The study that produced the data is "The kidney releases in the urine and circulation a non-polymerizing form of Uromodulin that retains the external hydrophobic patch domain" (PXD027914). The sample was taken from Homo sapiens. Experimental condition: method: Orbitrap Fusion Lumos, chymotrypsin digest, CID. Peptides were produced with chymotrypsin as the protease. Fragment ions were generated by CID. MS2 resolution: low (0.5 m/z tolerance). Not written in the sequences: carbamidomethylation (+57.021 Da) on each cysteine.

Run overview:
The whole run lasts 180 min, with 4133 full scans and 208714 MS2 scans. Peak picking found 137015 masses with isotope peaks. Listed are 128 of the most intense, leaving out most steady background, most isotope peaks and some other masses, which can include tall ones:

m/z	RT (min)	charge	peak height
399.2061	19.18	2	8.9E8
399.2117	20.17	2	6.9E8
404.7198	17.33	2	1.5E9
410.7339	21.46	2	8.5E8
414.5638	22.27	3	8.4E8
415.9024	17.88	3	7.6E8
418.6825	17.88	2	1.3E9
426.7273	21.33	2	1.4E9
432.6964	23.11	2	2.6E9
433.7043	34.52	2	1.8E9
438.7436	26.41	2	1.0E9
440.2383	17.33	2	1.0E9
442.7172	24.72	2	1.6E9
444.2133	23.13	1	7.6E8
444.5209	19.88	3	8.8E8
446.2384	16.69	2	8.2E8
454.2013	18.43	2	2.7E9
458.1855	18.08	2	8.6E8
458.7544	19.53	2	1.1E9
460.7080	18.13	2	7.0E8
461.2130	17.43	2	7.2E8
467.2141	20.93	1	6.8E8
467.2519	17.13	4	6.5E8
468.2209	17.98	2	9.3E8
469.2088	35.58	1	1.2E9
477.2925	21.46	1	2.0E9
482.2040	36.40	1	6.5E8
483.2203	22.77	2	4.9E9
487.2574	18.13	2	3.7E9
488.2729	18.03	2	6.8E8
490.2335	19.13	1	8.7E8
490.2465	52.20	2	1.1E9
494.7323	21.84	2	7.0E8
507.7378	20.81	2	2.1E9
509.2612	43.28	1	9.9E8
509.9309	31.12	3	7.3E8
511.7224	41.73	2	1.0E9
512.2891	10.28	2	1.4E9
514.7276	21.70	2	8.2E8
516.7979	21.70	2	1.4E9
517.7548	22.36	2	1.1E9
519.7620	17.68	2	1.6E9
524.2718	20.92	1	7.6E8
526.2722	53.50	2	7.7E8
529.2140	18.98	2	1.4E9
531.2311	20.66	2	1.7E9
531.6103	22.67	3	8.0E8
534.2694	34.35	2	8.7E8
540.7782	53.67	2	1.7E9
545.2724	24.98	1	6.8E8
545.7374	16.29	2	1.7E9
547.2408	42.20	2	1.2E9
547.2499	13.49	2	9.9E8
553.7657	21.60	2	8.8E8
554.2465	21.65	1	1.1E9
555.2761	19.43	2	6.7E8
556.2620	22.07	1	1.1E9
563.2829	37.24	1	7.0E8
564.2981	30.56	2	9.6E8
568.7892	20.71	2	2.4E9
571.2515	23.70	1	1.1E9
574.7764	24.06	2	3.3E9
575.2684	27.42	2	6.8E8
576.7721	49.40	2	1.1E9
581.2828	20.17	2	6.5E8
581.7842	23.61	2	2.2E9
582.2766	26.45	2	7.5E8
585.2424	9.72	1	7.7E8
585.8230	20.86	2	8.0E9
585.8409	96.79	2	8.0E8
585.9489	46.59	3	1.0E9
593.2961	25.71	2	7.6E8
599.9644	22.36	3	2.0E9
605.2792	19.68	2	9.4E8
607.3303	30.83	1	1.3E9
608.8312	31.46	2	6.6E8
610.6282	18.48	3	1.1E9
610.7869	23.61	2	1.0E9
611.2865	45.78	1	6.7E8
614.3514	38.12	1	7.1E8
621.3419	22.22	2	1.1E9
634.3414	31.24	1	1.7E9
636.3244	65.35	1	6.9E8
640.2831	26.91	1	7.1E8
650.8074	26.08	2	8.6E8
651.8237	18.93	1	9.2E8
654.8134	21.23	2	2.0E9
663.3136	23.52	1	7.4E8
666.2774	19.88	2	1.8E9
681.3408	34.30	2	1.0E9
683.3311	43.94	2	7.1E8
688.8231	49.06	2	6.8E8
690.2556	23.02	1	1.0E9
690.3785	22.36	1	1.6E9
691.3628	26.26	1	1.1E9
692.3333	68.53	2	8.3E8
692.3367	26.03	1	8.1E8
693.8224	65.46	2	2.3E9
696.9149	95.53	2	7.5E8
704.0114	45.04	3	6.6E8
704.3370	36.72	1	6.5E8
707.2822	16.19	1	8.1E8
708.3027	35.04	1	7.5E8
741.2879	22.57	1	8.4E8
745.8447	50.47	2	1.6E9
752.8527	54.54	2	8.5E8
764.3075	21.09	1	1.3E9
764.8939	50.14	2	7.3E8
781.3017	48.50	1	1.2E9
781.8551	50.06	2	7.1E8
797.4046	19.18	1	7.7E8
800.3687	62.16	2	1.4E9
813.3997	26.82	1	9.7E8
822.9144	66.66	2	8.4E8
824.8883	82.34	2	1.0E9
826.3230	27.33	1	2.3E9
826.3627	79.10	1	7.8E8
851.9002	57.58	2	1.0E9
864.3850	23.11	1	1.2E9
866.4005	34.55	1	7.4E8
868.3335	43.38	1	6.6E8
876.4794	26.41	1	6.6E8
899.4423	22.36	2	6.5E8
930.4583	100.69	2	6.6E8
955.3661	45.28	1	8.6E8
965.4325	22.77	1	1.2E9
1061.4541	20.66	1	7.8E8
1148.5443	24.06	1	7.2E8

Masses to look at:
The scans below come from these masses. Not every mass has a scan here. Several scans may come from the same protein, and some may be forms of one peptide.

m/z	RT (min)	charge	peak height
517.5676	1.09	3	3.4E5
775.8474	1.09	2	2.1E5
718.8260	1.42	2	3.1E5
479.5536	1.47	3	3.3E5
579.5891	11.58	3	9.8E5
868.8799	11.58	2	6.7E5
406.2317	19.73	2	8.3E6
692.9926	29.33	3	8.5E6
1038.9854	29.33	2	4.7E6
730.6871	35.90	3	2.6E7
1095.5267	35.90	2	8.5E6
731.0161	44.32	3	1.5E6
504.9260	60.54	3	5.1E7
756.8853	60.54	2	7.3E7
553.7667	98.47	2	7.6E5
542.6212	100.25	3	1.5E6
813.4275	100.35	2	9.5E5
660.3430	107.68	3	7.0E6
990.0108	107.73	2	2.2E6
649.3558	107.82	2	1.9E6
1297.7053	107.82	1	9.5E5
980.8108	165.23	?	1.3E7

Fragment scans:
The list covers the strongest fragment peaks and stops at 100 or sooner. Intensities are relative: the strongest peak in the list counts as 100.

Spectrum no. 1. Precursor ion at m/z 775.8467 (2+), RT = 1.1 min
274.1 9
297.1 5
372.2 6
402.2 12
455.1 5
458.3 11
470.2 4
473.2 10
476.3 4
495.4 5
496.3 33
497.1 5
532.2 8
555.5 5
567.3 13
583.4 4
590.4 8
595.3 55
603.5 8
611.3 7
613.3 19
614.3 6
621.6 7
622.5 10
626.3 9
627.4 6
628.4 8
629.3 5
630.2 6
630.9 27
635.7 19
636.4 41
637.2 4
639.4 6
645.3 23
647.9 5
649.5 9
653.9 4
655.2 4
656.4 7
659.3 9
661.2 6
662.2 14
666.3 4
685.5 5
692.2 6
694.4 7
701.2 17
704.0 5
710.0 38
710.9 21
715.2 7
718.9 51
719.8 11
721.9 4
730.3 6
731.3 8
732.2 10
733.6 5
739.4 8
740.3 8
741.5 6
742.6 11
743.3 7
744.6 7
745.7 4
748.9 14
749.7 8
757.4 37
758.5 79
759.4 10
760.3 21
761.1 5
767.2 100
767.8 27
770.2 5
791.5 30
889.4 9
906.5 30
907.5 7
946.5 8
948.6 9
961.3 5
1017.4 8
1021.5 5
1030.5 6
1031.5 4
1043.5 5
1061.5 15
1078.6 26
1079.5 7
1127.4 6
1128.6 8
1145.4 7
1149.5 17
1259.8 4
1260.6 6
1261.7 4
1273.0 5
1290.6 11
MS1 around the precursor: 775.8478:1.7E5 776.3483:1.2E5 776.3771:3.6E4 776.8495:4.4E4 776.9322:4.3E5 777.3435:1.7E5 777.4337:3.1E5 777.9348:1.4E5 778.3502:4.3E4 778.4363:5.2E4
Peaks accounted for: 590.4 is y5, 791.5 is y7, 906.5 is y8, 1021.5 is y9, 1078.6 is y10, 1149.5 is y11, 274.1 is b2, 402.2 is b3, 473.2 is b4, 645.3 is b6, 760.3 is b7, 961.3 is b9, 1290.6 is b12, 710.0 is b13^2+, 1061.5 is y10-NH3, 1260.6 is y12-NH3, 628.4 is b6-NH3, 743.3 is b7-NH3, 1030.5 is b10-H2O, 1145.4 is b11-NH3, 767.2 is prec-H2O^2+, 907.5 is y8 M+1, 1079.5 is y10 M+1, 1261.7 is y12-NH3 M+1
Assignment: LCQAGDDSNSNKKN
ID confidence: very high
From: Polymeric immunoglobulin receptor (PIGR, P01833)

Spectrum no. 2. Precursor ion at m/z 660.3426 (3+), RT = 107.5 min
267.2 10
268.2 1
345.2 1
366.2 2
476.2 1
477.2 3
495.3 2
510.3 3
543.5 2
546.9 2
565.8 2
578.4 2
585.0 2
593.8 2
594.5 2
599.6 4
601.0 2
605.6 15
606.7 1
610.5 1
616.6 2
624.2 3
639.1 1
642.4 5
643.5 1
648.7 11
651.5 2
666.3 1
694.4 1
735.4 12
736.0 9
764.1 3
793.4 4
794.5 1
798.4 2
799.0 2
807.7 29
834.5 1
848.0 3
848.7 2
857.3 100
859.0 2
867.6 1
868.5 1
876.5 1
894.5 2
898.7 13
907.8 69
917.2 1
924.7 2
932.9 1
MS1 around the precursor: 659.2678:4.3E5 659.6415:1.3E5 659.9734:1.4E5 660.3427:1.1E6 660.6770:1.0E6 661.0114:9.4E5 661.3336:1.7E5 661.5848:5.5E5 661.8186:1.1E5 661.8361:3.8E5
Peaks accounted for: 267.2 is y2, 366.2 is y3, 510.3 is y5, 593.8 is y10^2+, 793.4 is b7, 735.4 is b12^2+, 764.1 is b13^2+, 807.7 is b14^2+, 857.3 is b15^2+, 907.8 is b16^2+, 605.6 is b16^3+, 848.0 is b15-H2O^2+, 898.7 is b16-H2O^2+, 648.7 is b11-H2O^2+ or b11-NH3^2+, 794.5 is b7 M+1
Assignment: KPEPELVYEDLRGSVTF
ID confidence: very high
From: Polymeric immunoglobulin receptor (PIGR, P01833)

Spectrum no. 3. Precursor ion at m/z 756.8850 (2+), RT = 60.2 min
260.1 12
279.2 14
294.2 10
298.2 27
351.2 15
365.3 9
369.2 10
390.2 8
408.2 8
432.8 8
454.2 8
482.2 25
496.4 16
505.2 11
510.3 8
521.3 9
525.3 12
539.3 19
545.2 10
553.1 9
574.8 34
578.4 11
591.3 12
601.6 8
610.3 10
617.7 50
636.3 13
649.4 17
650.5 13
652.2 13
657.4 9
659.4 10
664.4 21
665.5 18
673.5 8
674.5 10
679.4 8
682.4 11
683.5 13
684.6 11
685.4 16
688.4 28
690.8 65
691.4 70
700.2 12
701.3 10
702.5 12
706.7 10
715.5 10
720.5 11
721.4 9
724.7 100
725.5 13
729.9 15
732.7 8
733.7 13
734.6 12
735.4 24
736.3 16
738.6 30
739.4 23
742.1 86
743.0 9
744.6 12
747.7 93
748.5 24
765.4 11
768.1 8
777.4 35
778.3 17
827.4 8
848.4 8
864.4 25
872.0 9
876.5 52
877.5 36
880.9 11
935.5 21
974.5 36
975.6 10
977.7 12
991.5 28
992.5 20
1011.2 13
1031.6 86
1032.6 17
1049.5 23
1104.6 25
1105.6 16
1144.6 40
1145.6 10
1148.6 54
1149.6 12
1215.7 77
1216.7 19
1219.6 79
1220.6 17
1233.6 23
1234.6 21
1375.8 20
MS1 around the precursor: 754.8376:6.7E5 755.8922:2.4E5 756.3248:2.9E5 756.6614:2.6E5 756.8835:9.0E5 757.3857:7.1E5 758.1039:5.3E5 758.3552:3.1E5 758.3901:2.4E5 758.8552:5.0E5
Peaks accounted for: 294.2 is y2, 365.3 is y3, 578.4 is y5, 649.4 is y6, 877.5 is y8, 974.5 is y9, 1031.6 is y10, 1144.6 is y11, 1215.7 is y12, 1375.8 is y13, 688.4 is y13^2+, 298.2 is b2, 369.2 is b3, 482.2 is b4, 539.3 is b5, 636.3 is b6, 765.4 is b7, 864.4 is b8, 935.5 is b9, 1049.5 is b10, 1148.6 is b11, 574.8 is b11^2+, 1219.6 is b12, 351.2 is b3-H2O, 521.3 is b5-H2O, 454.2 is a4, 747.7 is prec-H2O^2+, 975.6 is y9 M+1, 1032.6 is y10 M+1, 1145.6 is y11 M+1, 1149.6 is b11 M+1, 1216.7 is y12 M+1, 1220.6 is b12 M+1
Assignment: HCALGPEVANVAKF
ID confidence: very high
From: Polymeric immunoglobulin receptor (PIGR, P01833)

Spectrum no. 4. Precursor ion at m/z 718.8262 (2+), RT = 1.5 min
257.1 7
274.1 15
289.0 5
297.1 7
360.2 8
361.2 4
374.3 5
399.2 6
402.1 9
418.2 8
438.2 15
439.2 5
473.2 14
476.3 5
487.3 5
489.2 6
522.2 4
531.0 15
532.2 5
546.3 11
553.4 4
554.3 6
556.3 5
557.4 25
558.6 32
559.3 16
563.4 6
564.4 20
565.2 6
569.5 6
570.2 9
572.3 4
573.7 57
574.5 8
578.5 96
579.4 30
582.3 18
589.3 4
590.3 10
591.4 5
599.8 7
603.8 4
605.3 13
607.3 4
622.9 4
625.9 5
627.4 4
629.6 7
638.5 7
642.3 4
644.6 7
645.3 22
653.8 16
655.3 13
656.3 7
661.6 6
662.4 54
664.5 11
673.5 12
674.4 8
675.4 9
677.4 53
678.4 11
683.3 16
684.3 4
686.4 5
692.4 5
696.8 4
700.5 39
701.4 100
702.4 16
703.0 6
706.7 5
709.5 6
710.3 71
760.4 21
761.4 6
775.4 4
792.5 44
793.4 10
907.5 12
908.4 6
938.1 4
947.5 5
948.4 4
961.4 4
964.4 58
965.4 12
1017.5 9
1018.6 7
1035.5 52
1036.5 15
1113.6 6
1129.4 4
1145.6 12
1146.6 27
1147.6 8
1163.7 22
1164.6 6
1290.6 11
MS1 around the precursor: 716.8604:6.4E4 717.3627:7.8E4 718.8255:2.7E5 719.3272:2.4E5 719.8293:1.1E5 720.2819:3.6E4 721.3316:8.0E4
Compared with scan 1, this peptide measures about 114.04 Da lighter. Shared peaks include that scan's b2, b3, b4, b6, b7, b9 and b12. Shifted by that mass: that scan's y5 to 476.3 (y4 here), y7 to 677.4 (y6 here), y8 to 792.5 (y7 here), y9 to 907.5 (y8 here), y10 to 964.4 (y9 here).
Peaks accounted for: 476.3 is y4, 590.3 is y5, 677.4 is y6, 792.5 is y7, 907.5 is y8, 964.4 is y9, 1035.5 is y10, 1163.7 is y11, 582.3 is y11^2+, 662.4 is y12^2+, 274.1 is b2, 402.1 is b3, 473.2 is b4, 645.3 is b6, 760.4 is b7, 961.4 is b9, 1290.6 is b12, 572.3 is y5-H2O, 775.4 is y7-NH3, 947.5 is y9-NH3, 1017.5 is y10-H2O, 1145.6 is y11-H2O, 1146.6 is y11-NH3, 374.3 is a3, 710.3 is prec-H2O^2+, 591.4 is y5 M+1, 678.4 is y6 M+1, 761.4 is b7 M+1, 793.4 is y7 M+1, 908.4 is y8 M+1, 965.4 is y9 M+1, 1036.5 is y10 M+1, 1147.6 is y11-NH3 M+1, 1164.6 is y11 M+1
Assignment: LCQAGDDSNSNKK
ID confidence: very high
From: Polymeric immunoglobulin receptor (PIGR, P01833)

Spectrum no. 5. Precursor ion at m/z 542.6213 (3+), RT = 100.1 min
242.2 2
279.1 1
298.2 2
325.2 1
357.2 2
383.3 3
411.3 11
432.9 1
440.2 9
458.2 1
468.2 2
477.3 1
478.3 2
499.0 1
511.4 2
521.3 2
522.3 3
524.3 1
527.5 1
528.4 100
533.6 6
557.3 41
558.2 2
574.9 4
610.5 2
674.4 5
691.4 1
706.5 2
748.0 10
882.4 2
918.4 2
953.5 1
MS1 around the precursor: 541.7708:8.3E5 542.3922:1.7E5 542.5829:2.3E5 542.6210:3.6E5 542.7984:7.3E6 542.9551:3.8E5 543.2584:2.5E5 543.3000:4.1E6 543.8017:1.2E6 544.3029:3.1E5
Peaks accounted for: 298.2 is b2, 383.3 is b7^2+, 574.9 is b11^2+, 748.0 is b14^2+, 522.3 is b5-NH3
Assignment: HCALGPEVANVAKFL
ID confidence: high
From: Polymeric immunoglobulin receptor (PIGR, P01833)

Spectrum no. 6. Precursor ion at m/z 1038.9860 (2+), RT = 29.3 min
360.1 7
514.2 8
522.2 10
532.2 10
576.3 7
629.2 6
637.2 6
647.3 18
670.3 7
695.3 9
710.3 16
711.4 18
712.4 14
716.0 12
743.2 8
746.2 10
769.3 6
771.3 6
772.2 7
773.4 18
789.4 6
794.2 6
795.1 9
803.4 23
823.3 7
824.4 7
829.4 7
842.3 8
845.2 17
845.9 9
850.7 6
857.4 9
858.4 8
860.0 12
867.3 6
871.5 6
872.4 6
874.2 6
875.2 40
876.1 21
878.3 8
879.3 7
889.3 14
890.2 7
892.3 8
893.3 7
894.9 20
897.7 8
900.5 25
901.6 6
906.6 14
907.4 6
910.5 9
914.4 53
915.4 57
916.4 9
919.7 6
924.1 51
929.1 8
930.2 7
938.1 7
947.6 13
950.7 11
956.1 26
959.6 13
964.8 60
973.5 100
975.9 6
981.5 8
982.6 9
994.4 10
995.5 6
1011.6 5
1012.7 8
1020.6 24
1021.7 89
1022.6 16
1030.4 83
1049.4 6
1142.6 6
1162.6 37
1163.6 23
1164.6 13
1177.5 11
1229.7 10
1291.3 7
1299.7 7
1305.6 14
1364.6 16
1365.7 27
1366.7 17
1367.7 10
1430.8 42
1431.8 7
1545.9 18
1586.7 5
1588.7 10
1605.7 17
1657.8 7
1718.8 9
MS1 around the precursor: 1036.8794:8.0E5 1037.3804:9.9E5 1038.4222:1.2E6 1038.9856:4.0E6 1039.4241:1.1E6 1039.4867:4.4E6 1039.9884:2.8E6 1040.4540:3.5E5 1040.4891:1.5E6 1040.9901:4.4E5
Peaks accounted for: 900.5 is y8, 1142.6 is y10, 1229.7 is y11, 1430.8 is y13, 716.0 is y13^2+, 1545.9 is y14, 773.4 is y14^2+, 894.9 is y17^2+, 360.1 is b3, 532.2 is b5, 647.3 is b6, 1049.4 is b10, 1177.5 is b11, 1305.6 is b12, 710.3 is b13^2+, 1605.7 is b15, 803.4 is b15^2+, 1718.8 is b16, 924.1 is b17^2+, 973.5 is b18^2+, 1011.6 is y9-NH3, 514.2 is b5-H2O, 629.2 is b6-H2O, 1588.7 is b15-NH3, 1030.4 is prec-H2O^2+, 901.6 is y8 M+1, 1431.8 is y13 M+1
Assignment: CQAGDDSNSNKKNADLQVL
ID confidence: very high
From: Polymeric immunoglobulin receptor (PIGR, P01833)

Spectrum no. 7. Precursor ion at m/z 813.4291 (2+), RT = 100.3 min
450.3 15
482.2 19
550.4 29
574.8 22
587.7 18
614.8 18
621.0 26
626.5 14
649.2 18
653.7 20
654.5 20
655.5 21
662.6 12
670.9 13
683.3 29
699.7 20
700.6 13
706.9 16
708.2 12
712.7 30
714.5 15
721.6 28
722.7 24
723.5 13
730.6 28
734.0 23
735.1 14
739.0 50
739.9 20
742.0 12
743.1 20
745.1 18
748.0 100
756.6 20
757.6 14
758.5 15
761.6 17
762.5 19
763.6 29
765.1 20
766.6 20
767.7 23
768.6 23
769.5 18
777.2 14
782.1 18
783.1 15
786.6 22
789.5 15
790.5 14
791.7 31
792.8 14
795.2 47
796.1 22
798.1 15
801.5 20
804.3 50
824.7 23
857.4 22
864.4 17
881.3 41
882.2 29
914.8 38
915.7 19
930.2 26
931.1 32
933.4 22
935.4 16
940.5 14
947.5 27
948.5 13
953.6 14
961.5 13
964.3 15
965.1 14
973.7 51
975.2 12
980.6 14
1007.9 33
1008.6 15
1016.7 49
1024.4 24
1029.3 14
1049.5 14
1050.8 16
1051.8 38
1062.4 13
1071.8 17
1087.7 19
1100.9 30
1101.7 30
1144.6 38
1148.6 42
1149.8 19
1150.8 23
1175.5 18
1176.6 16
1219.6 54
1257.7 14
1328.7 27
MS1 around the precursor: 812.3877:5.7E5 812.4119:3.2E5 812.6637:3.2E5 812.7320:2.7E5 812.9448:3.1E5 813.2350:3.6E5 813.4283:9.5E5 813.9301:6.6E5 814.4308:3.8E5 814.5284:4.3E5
Against scan 3, the neutral mass is about 113.09 Da heavier. The peaks in common include scan 3's b4, b8, b9, b10, b11 and b12. Moved by the same mass: scan 3's y6 to 762.5 (y7 here), y9 to 1087.7 (y10 here), y10 to 1144.6 (y11 here), y11 to 1257.7 (y12 here), y12 to 1328.7 (y13 here).
Peaks accounted for: 762.5 is y7, 1087.7 is y10, 1144.6 is y11, 1257.7 is y12, 1328.7 is y13, 482.2 is b4, 864.4 is b8, 935.4 is b9, 1049.5 is b10, 1148.6 is b11, 1219.6 is b12, 748.0 is b14^2+, 804.3 is prec-H2O^2+, 1149.8 is b11 M+1
Assignment: HCALGPEVANVAKFL
ID confidence: very high
From: Polymeric immunoglobulin receptor (PIGR, P01833)

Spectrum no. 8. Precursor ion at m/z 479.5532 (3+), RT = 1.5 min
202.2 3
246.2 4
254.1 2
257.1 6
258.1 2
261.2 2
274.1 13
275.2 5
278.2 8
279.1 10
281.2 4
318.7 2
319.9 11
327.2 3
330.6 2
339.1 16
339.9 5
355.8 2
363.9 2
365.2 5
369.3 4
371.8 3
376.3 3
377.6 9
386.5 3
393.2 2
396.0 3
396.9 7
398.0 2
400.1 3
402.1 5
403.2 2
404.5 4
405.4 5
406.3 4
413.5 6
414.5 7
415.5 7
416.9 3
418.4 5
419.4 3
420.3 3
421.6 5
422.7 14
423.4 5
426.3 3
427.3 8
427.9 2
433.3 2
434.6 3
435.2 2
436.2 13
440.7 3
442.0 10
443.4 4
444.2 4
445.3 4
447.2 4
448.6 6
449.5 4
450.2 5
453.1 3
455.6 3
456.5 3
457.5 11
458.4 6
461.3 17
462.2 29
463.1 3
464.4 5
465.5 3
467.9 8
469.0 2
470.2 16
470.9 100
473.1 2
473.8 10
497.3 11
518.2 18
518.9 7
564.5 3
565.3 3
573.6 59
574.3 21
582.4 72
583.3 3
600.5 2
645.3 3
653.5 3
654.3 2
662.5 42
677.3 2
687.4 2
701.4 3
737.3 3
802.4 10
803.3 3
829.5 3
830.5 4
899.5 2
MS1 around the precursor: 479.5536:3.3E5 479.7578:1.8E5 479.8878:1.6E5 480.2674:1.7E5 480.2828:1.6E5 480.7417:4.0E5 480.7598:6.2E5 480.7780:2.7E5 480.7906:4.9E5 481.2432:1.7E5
The same neutral mass as scan 4, in a different charge state and at about the same time. Shared peaks include scan 4's b2, b3, b4, b6, y6, y11^2+ and y12^2+.
Peaks accounted for: 677.3 is y6, 339.1 is y6^2+, 518.2 is y10^2+, 582.4 is y11^2+, 662.5 is y12^2+, 442.0 is y12^3+, 274.1 is b2, 402.1 is b3, 473.1 is b4, 645.3 is b6
Assignment: LCQAGDDSNSNKK
ID confidence: very high
From: Polymeric immunoglobulin receptor (PIGR, P01833)

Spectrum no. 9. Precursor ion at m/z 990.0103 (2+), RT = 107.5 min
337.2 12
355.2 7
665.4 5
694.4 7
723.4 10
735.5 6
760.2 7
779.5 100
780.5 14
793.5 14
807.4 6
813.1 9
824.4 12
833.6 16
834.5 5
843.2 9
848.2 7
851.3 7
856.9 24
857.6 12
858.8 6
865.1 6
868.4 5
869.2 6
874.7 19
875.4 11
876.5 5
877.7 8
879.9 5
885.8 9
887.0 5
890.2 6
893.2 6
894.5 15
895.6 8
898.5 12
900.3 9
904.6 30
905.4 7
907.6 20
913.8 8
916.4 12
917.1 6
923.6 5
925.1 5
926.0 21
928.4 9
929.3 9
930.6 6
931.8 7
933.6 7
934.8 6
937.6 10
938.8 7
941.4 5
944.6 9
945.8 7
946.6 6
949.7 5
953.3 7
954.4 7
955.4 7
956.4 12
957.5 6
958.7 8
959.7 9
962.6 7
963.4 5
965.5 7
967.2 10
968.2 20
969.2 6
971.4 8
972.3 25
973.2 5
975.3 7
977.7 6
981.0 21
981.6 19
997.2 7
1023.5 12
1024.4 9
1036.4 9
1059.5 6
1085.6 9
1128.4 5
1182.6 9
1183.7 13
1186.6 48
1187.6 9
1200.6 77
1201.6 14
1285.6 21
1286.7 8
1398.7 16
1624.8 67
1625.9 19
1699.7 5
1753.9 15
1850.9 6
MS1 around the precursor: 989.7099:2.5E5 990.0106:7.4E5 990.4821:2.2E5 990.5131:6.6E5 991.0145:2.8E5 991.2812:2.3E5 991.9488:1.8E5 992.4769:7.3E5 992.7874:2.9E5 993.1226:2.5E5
Peaks accounted for: 779.5 is y7, 894.5 is y8, 1023.5 is y9, 1186.6 is y10, 1285.6 is y11, 1398.7 is y12, 1624.8 is y14, 813.1 is y14^2+, 1753.9 is y15, 1850.9 is y16, 926.0 is y16^2+, 355.2 is b3, 694.4 is b6, 793.5 is b7, 956.4 is b8, 1085.6 is b9, 1200.6 is b10, 907.6 is b16^2+, 337.2 is b3-H2O, 1182.6 is b10-H2O, 981.0 is prec-H2O^2+, 780.5 is y7 M+1, 895.6 is y8 M+1, 957.5 is b8 M+1, 1024.4 is y9 M+1, 1187.6 is y10 M+1, 1201.6 is b10 M+1, 1286.7 is y11 M+1, 1625.9 is y14 M+1
Assignment: KPEPELVYEDLRGSVTF
ID confidence: very high
From: Polymeric immunoglobulin receptor (PIGR, P01833)

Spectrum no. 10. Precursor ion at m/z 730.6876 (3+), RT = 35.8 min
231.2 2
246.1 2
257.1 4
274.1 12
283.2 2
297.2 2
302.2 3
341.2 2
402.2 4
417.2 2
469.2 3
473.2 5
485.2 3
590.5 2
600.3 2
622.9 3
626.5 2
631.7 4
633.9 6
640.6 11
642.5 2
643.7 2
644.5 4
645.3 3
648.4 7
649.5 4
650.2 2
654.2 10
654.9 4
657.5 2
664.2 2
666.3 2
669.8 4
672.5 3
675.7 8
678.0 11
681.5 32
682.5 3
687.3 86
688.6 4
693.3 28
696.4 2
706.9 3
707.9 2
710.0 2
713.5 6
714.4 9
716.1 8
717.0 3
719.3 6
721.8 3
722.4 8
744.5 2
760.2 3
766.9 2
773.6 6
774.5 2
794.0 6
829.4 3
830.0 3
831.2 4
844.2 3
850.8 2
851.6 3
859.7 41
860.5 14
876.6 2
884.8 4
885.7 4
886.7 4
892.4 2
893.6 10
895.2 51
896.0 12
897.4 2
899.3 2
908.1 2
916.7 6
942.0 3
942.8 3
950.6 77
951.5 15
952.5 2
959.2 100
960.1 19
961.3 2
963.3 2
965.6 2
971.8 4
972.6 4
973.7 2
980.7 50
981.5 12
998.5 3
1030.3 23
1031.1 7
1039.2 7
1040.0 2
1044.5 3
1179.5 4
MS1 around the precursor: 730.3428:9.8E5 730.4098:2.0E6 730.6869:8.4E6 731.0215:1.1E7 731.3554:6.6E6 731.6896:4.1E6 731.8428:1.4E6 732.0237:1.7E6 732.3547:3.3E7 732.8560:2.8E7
Against scan 6, the neutral mass is about 113.08 Da heavier. The peaks in common include scan 6's y13^2+ and y17^2+. Moved by the same mass, divided by the ion's charge: scan 6's b3 to 473.2 (b4 here), b6 to 760.2 (b7 here), b17^2+ to 980.7 (b18^2+ here).
Peaks accounted for: 231.2 is y2, 672.5 is y12^2+, 716.1 is y13^2+, 859.7 is y16^2+, 895.2 is y17^2+, 959.2 is y18^2+, 693.3 is y19^3+, 274.1 is b2, 402.2 is b3, 473.2 is b4, 760.2 is b7, 710.0 is b13^2+, 980.7 is b18^2+, 654.2 is b18^3+, 687.3 is b19^3+, 1030.3 is b19^2+ or y19-H2O^2+
Assignment: LCQAGDDSNSNKKNADLQVL
ID confidence: very high
From: Polymeric immunoglobulin receptor (PIGR, P01833)

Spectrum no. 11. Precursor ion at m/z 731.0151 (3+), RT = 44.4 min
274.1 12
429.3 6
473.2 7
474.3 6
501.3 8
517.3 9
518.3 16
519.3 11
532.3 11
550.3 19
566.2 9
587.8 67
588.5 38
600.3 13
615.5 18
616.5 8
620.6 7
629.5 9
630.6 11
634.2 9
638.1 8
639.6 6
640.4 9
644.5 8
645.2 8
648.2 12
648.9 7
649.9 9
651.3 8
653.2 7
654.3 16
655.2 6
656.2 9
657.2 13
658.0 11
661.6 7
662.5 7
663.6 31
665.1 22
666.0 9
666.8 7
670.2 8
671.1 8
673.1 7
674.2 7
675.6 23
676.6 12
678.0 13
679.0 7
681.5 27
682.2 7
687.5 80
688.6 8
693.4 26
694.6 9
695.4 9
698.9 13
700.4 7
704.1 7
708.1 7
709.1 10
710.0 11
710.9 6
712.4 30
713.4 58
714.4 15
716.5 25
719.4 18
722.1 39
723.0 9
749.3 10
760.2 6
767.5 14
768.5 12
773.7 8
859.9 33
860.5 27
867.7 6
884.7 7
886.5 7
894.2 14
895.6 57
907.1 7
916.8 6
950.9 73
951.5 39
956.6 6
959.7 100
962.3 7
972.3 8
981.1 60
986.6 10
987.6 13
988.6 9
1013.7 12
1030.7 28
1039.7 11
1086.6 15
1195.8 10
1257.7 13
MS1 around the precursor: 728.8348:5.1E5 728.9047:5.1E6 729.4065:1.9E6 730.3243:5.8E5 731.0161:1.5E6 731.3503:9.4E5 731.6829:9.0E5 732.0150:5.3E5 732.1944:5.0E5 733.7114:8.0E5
Relative to scan 10, the neutral mass is about 0.98 Da heavier. The peaks in common include that scan's b4, b7, b18^2+, b19^3+, y13^2+, y16^2+, y17^2+ and y18^2+.
Peaks accounted for: 615.5 is y11^2+, 673.1 is y12^2+, 716.5 is y13^2+, 859.9 is y16^2+, 895.6 is y17^2+, 959.7 is y18^2+, 1039.7 is y19^2+, 274.1 is b2, 473.2 is b4, 645.2 is b6, 760.2 is b7, 962.3 is b9, 767.5 is b14^2+, 981.1 is b18^2+, 687.5 is b19^3+, 640.4 is y6-H2O or y18^3+, 1030.7 is b19^2+ or y19-H2O^2+
Assignment: LCQAGDDSN[Deamidated]SNKKNADLQVL
ID confidence: moderate
Not ruled out: LCQAGDDSNSN[Deamidated]KKNADLQVL - very low; LCQAGDDSNSNKKN[Deamidated]ADLQVL - very low
Same sequence; the site is what is uncertain.
From: Polymeric immunoglobulin receptor (PIGR, P01833)

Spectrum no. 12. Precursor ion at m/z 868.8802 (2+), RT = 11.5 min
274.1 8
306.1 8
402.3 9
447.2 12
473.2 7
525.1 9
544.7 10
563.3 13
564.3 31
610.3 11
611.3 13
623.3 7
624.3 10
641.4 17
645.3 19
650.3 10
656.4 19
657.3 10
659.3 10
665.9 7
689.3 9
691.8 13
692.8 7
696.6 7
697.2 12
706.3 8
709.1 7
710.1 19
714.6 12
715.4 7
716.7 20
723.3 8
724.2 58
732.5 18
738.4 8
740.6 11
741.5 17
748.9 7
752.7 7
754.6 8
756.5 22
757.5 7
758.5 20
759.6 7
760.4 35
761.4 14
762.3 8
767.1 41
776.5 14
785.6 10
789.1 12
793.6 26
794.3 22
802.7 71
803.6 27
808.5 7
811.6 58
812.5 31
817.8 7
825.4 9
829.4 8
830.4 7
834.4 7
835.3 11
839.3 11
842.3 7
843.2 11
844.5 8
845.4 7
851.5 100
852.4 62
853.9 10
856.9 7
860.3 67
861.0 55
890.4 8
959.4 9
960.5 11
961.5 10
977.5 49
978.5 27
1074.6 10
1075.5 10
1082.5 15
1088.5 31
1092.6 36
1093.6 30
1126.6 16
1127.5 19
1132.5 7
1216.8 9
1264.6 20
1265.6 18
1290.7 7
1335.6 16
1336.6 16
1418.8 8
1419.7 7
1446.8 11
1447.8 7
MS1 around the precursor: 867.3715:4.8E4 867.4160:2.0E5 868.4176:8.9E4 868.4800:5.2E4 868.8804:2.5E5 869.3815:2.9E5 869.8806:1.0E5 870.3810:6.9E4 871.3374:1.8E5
Against scan 1, the neutral mass is about 186.07 Da heavier. Recurring here: that scan's b2, b3, b4, b6, b7 and b12. Shifted by that mass, divided by the ion's charge: scan 1's b13^2+ to 802.7 (b15^2+ here), y5 to 776.5 (y7 here), y7 to 977.5 (y9 here), y8 to 1092.6 (y10 here), y10 to 1264.6 (y12 here).
Peaks accounted for: 447.2 is y4, 689.3 is y6, 776.5 is y7, 890.4 is y8, 977.5 is y9, 1092.6 is y10, 1264.6 is y12, 1335.6 is y13, 274.1 is b2, 402.3 is b3, 473.2 is b4, 645.3 is b6, 760.4 is b7, 1290.7 is b12, 1418.8 is b13, 767.1 is b14^2+, 802.7 is b15^2+, 960.5 is y9-NH3, 1074.6 is y10-H2O, 1075.5 is y10-NH3, 829.4 is b8-H2O, 732.5 is y14^2+ or a7, 860.3 is prec-H2O^2+, 761.4 is b7 M+1, 978.5 is y9 M+1, 1093.6 is y10 M+1, 1265.6 is y12 M+1, 1336.6 is y13 M+1, 1419.7 is b13 M+1
Assignment: LCQAGDDSNSNKKNAD
ID confidence: very high
From: Polymeric immunoglobulin receptor (PIGR, P01833)

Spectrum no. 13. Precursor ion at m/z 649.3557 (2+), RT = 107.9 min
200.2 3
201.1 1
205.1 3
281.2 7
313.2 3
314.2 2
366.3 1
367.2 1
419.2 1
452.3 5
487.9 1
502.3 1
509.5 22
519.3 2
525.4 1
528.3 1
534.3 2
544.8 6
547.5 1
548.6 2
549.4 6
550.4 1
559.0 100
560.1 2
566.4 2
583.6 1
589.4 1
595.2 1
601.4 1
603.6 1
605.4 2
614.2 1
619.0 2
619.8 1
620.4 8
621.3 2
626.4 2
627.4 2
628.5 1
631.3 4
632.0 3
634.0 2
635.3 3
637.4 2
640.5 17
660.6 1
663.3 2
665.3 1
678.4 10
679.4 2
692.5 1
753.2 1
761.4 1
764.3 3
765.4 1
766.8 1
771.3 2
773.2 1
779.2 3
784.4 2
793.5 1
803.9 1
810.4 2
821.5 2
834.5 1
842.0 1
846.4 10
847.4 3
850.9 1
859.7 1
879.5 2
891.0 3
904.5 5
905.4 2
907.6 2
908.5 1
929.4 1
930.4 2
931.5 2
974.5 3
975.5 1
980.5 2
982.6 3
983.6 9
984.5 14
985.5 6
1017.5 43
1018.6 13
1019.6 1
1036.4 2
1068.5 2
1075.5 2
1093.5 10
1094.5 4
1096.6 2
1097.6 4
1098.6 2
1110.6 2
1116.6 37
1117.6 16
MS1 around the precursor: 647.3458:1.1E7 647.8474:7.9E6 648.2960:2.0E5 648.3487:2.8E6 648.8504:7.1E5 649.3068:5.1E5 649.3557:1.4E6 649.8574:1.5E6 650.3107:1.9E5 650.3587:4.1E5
Peaks accounted for: 281.2 is y2, 620.4 is y5, 846.4 is y7, 974.5 is y8, 452.3 is b4, 549.4 is b5, 678.4 is b6, 904.5 is b8, 1017.5 is b9, 509.5 is b9^2+, 1116.6 is b10, 559.0 is b10^2+, 640.5 is prec-H2O^2+, 550.4 is b5 M+1, 621.3 is y5 M+1, 679.4 is b6 M+1, 847.4 is y7 M+1, 905.4 is b8 M+1, 975.5 is y8 M+1, 1018.6 is b9 M+1, 1117.6 is b10 M+1
Assignment: [Gln->pyro-Glu]-QVLKPEPELVY
ID confidence: very high
From: Polymeric immunoglobulin receptor (PIGR, P01833)

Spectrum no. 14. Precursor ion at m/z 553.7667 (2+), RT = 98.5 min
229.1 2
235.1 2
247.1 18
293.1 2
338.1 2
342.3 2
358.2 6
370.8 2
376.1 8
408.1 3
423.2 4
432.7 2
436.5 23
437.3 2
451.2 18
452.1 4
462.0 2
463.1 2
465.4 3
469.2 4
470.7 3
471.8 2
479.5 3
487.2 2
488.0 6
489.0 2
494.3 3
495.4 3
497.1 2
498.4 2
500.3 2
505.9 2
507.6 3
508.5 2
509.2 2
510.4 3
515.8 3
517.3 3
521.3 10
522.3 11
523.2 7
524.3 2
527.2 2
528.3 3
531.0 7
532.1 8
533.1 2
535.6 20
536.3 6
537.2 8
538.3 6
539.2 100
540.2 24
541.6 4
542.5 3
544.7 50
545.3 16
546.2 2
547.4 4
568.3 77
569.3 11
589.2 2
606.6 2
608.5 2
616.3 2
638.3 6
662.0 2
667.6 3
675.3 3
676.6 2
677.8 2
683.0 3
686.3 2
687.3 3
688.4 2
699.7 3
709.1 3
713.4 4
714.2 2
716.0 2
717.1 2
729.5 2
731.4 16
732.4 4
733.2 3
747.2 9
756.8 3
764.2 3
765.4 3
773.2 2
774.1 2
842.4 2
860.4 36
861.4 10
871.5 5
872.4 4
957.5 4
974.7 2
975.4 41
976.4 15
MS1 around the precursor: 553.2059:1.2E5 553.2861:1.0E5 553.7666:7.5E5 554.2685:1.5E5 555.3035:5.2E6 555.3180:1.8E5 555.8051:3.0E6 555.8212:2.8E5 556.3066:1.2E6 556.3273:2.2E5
Peaks accounted for: 247.1 is y2, 376.1 is y3, 539.2 is y4, 638.3 is y5, 469.2 is b4, 568.3 is b5, 731.4 is b6, 860.4 is b7, 975.4 is b8, 229.1 is y2-H2O, 358.2 is y3-H2O, 521.3 is y4-H2O, 338.1 is b3-H2O, 451.2 is b4-H2O, 713.4 is b6-H2O, 842.4 is b7-H2O, 957.5 is b8-H2O, 544.7 is prec-H2O^2+, 452.1 is b4-H2O M+1, 540.2 is y4 M+1, 569.3 is b5 M+1, 714.2 is b6-H2O M+1, 732.4 is b6 M+1, 861.4 is b7 M+1, 976.4 is b8 M+1
Assignment: EPELVYEDL
ID confidence: very high
From: Polymeric immunoglobulin receptor (PIGR, P01833)

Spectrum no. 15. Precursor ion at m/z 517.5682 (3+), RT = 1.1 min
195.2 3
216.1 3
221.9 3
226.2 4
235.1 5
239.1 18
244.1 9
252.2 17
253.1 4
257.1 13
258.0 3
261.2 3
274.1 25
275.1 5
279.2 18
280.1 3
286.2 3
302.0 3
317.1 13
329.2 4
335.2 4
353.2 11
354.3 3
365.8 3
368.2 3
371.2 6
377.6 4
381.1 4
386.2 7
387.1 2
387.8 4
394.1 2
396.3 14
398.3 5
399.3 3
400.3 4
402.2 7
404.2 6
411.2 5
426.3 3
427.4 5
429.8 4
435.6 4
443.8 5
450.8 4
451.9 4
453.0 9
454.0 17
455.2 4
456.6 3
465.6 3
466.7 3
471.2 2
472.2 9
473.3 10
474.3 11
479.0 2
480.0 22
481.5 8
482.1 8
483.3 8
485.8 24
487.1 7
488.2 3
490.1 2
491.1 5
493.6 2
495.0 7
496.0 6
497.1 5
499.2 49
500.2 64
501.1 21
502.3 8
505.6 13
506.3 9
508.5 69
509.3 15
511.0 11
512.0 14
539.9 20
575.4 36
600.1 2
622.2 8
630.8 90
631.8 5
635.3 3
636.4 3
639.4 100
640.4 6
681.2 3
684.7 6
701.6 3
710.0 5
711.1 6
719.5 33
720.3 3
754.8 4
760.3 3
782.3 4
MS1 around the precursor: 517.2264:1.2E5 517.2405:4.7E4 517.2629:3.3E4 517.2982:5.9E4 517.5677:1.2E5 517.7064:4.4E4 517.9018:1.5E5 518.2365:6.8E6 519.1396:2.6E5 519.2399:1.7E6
The same neutral mass as scan 1, in a different charge state and at about the same time. The peaks in common include scan 1's b2, b3, b4 and b7.
Peaks accounted for: 261.2 is y2, 252.2 is y4^2+, 396.3 is y7^2+, 454.0 is y8^2+, 539.9 is y10^2+, 575.4 is y11^2+, 639.4 is y12^2+, 719.5 is y13^2+, 480.0 is y13^3+, 274.1 is b2, 402.2 is b3, 473.3 is b4, 760.3 is b7, 481.5 is b9^2+, 244.1 is y2-NH3, 472.2 is b9-H2O^2+
Assignment: LCQAGDDSNSNKKN
ID confidence: very high
From: Polymeric immunoglobulin receptor (PIGR, P01833)

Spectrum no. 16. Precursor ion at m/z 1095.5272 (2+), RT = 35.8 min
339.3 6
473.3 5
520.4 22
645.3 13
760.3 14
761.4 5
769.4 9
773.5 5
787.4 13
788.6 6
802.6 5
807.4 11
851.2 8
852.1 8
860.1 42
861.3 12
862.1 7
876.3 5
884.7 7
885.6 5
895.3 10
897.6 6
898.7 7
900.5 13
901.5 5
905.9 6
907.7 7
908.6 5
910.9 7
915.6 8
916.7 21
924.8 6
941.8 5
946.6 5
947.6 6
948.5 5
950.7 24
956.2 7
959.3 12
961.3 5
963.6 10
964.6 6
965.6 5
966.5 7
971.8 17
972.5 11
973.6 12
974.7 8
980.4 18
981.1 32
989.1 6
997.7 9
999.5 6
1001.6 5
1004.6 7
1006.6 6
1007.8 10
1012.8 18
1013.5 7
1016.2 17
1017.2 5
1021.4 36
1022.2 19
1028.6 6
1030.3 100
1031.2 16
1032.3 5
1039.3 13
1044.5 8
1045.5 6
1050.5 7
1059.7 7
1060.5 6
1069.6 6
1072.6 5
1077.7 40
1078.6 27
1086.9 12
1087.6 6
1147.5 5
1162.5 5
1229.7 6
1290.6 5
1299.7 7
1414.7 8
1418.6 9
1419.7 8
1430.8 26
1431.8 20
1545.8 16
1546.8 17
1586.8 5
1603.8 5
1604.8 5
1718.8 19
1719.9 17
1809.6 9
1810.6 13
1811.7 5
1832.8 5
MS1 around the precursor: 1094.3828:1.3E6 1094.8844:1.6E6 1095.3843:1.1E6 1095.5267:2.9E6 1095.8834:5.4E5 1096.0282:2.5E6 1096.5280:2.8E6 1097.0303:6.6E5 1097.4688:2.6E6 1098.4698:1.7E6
The same neutral mass as scan 10, in a different charge state and at about the same time. Shared peaks include scan 10's b4, b7, b18^2+, y17^2+ and y18^2+.
Peaks accounted for: 900.5 is y8, 1028.6 is y9, 1229.7 is y11, 1430.8 is y13, 1545.8 is y14, 773.5 is y14^2+, 895.3 is y17^2+, 959.3 is y18^2+, 1039.3 is y19^2+, 473.3 is b4, 645.3 is b6, 760.3 is b7, 961.3 is b9, 1162.5 is b11, 1290.6 is b12, 1418.6 is b13, 1603.8 is b15, 1718.8 is b16, 916.7 is b17^2+, 980.4 is b18^2+, 1586.8 is b15-NH3, 761.4 is b7 M+1, 901.5 is y8 M+1, 1419.7 is b13 M+1, 1431.8 is y13 M+1, 1546.8 is y14 M+1, 1604.8 is b15 M+1, 1719.9 is b16 M+1
Assignment: LCQAGDDSNSNKKNADLQVL
ID confidence: very high
From: Polymeric immunoglobulin receptor (PIGR, P01833)

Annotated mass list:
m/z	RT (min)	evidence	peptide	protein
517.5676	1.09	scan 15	LCQAGDDSNSNKKN	PIGR
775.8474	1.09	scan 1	LCQAGDDSNSNKKN	PIGR
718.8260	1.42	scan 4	LCQAGDDSNSNKK	PIGR
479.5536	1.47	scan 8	LCQAGDDSNSNKK	PIGR
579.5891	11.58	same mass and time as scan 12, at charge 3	LCQAGDDSNSNKKNAD	PIGR
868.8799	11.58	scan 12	LCQAGDDSNSNKKNAD	PIGR
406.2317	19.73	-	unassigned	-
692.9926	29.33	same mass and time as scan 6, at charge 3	CQAGDDSNSNKKNADLQVL	PIGR
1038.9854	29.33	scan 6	CQAGDDSNSNKKNADLQVL	PIGR
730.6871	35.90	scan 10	LCQAGDDSNSNKKNADLQVL	PIGR
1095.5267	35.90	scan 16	LCQAGDDSNSNKKNADLQVL	PIGR
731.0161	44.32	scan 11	LCQAGDDSN[Deamidated]SNKKNADLQVL (site uncertain)	PIGR
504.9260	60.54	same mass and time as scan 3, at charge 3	HCALGPEVANVAKF	PIGR
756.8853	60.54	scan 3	HCALGPEVANVAKF	PIGR
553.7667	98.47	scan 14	EPELVYEDL	PIGR
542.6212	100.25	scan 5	HCALGPEVANVAKFL	PIGR
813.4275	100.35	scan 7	HCALGPEVANVAKFL	PIGR
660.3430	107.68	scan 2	KPEPELVYEDLRGSVTF	PIGR
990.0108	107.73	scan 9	KPEPELVYEDLRGSVTF	PIGR
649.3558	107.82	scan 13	[Gln->pyro-Glu]-QVLKPEPELVY	PIGR
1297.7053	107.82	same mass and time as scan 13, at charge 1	[Gln->pyro-Glu]-QVLKPEPELVY	PIGR
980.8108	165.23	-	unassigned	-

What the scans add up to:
- Scans 1, 2, 3, 4, 5, 6, 7, 8, 9, 10, 11, 12, 13, 14, 15 and 16: 10 peptides of Polymeric immunoglobulin receptor (PIGR, P01833). These scans cover residues 219-270 of its 764 residues.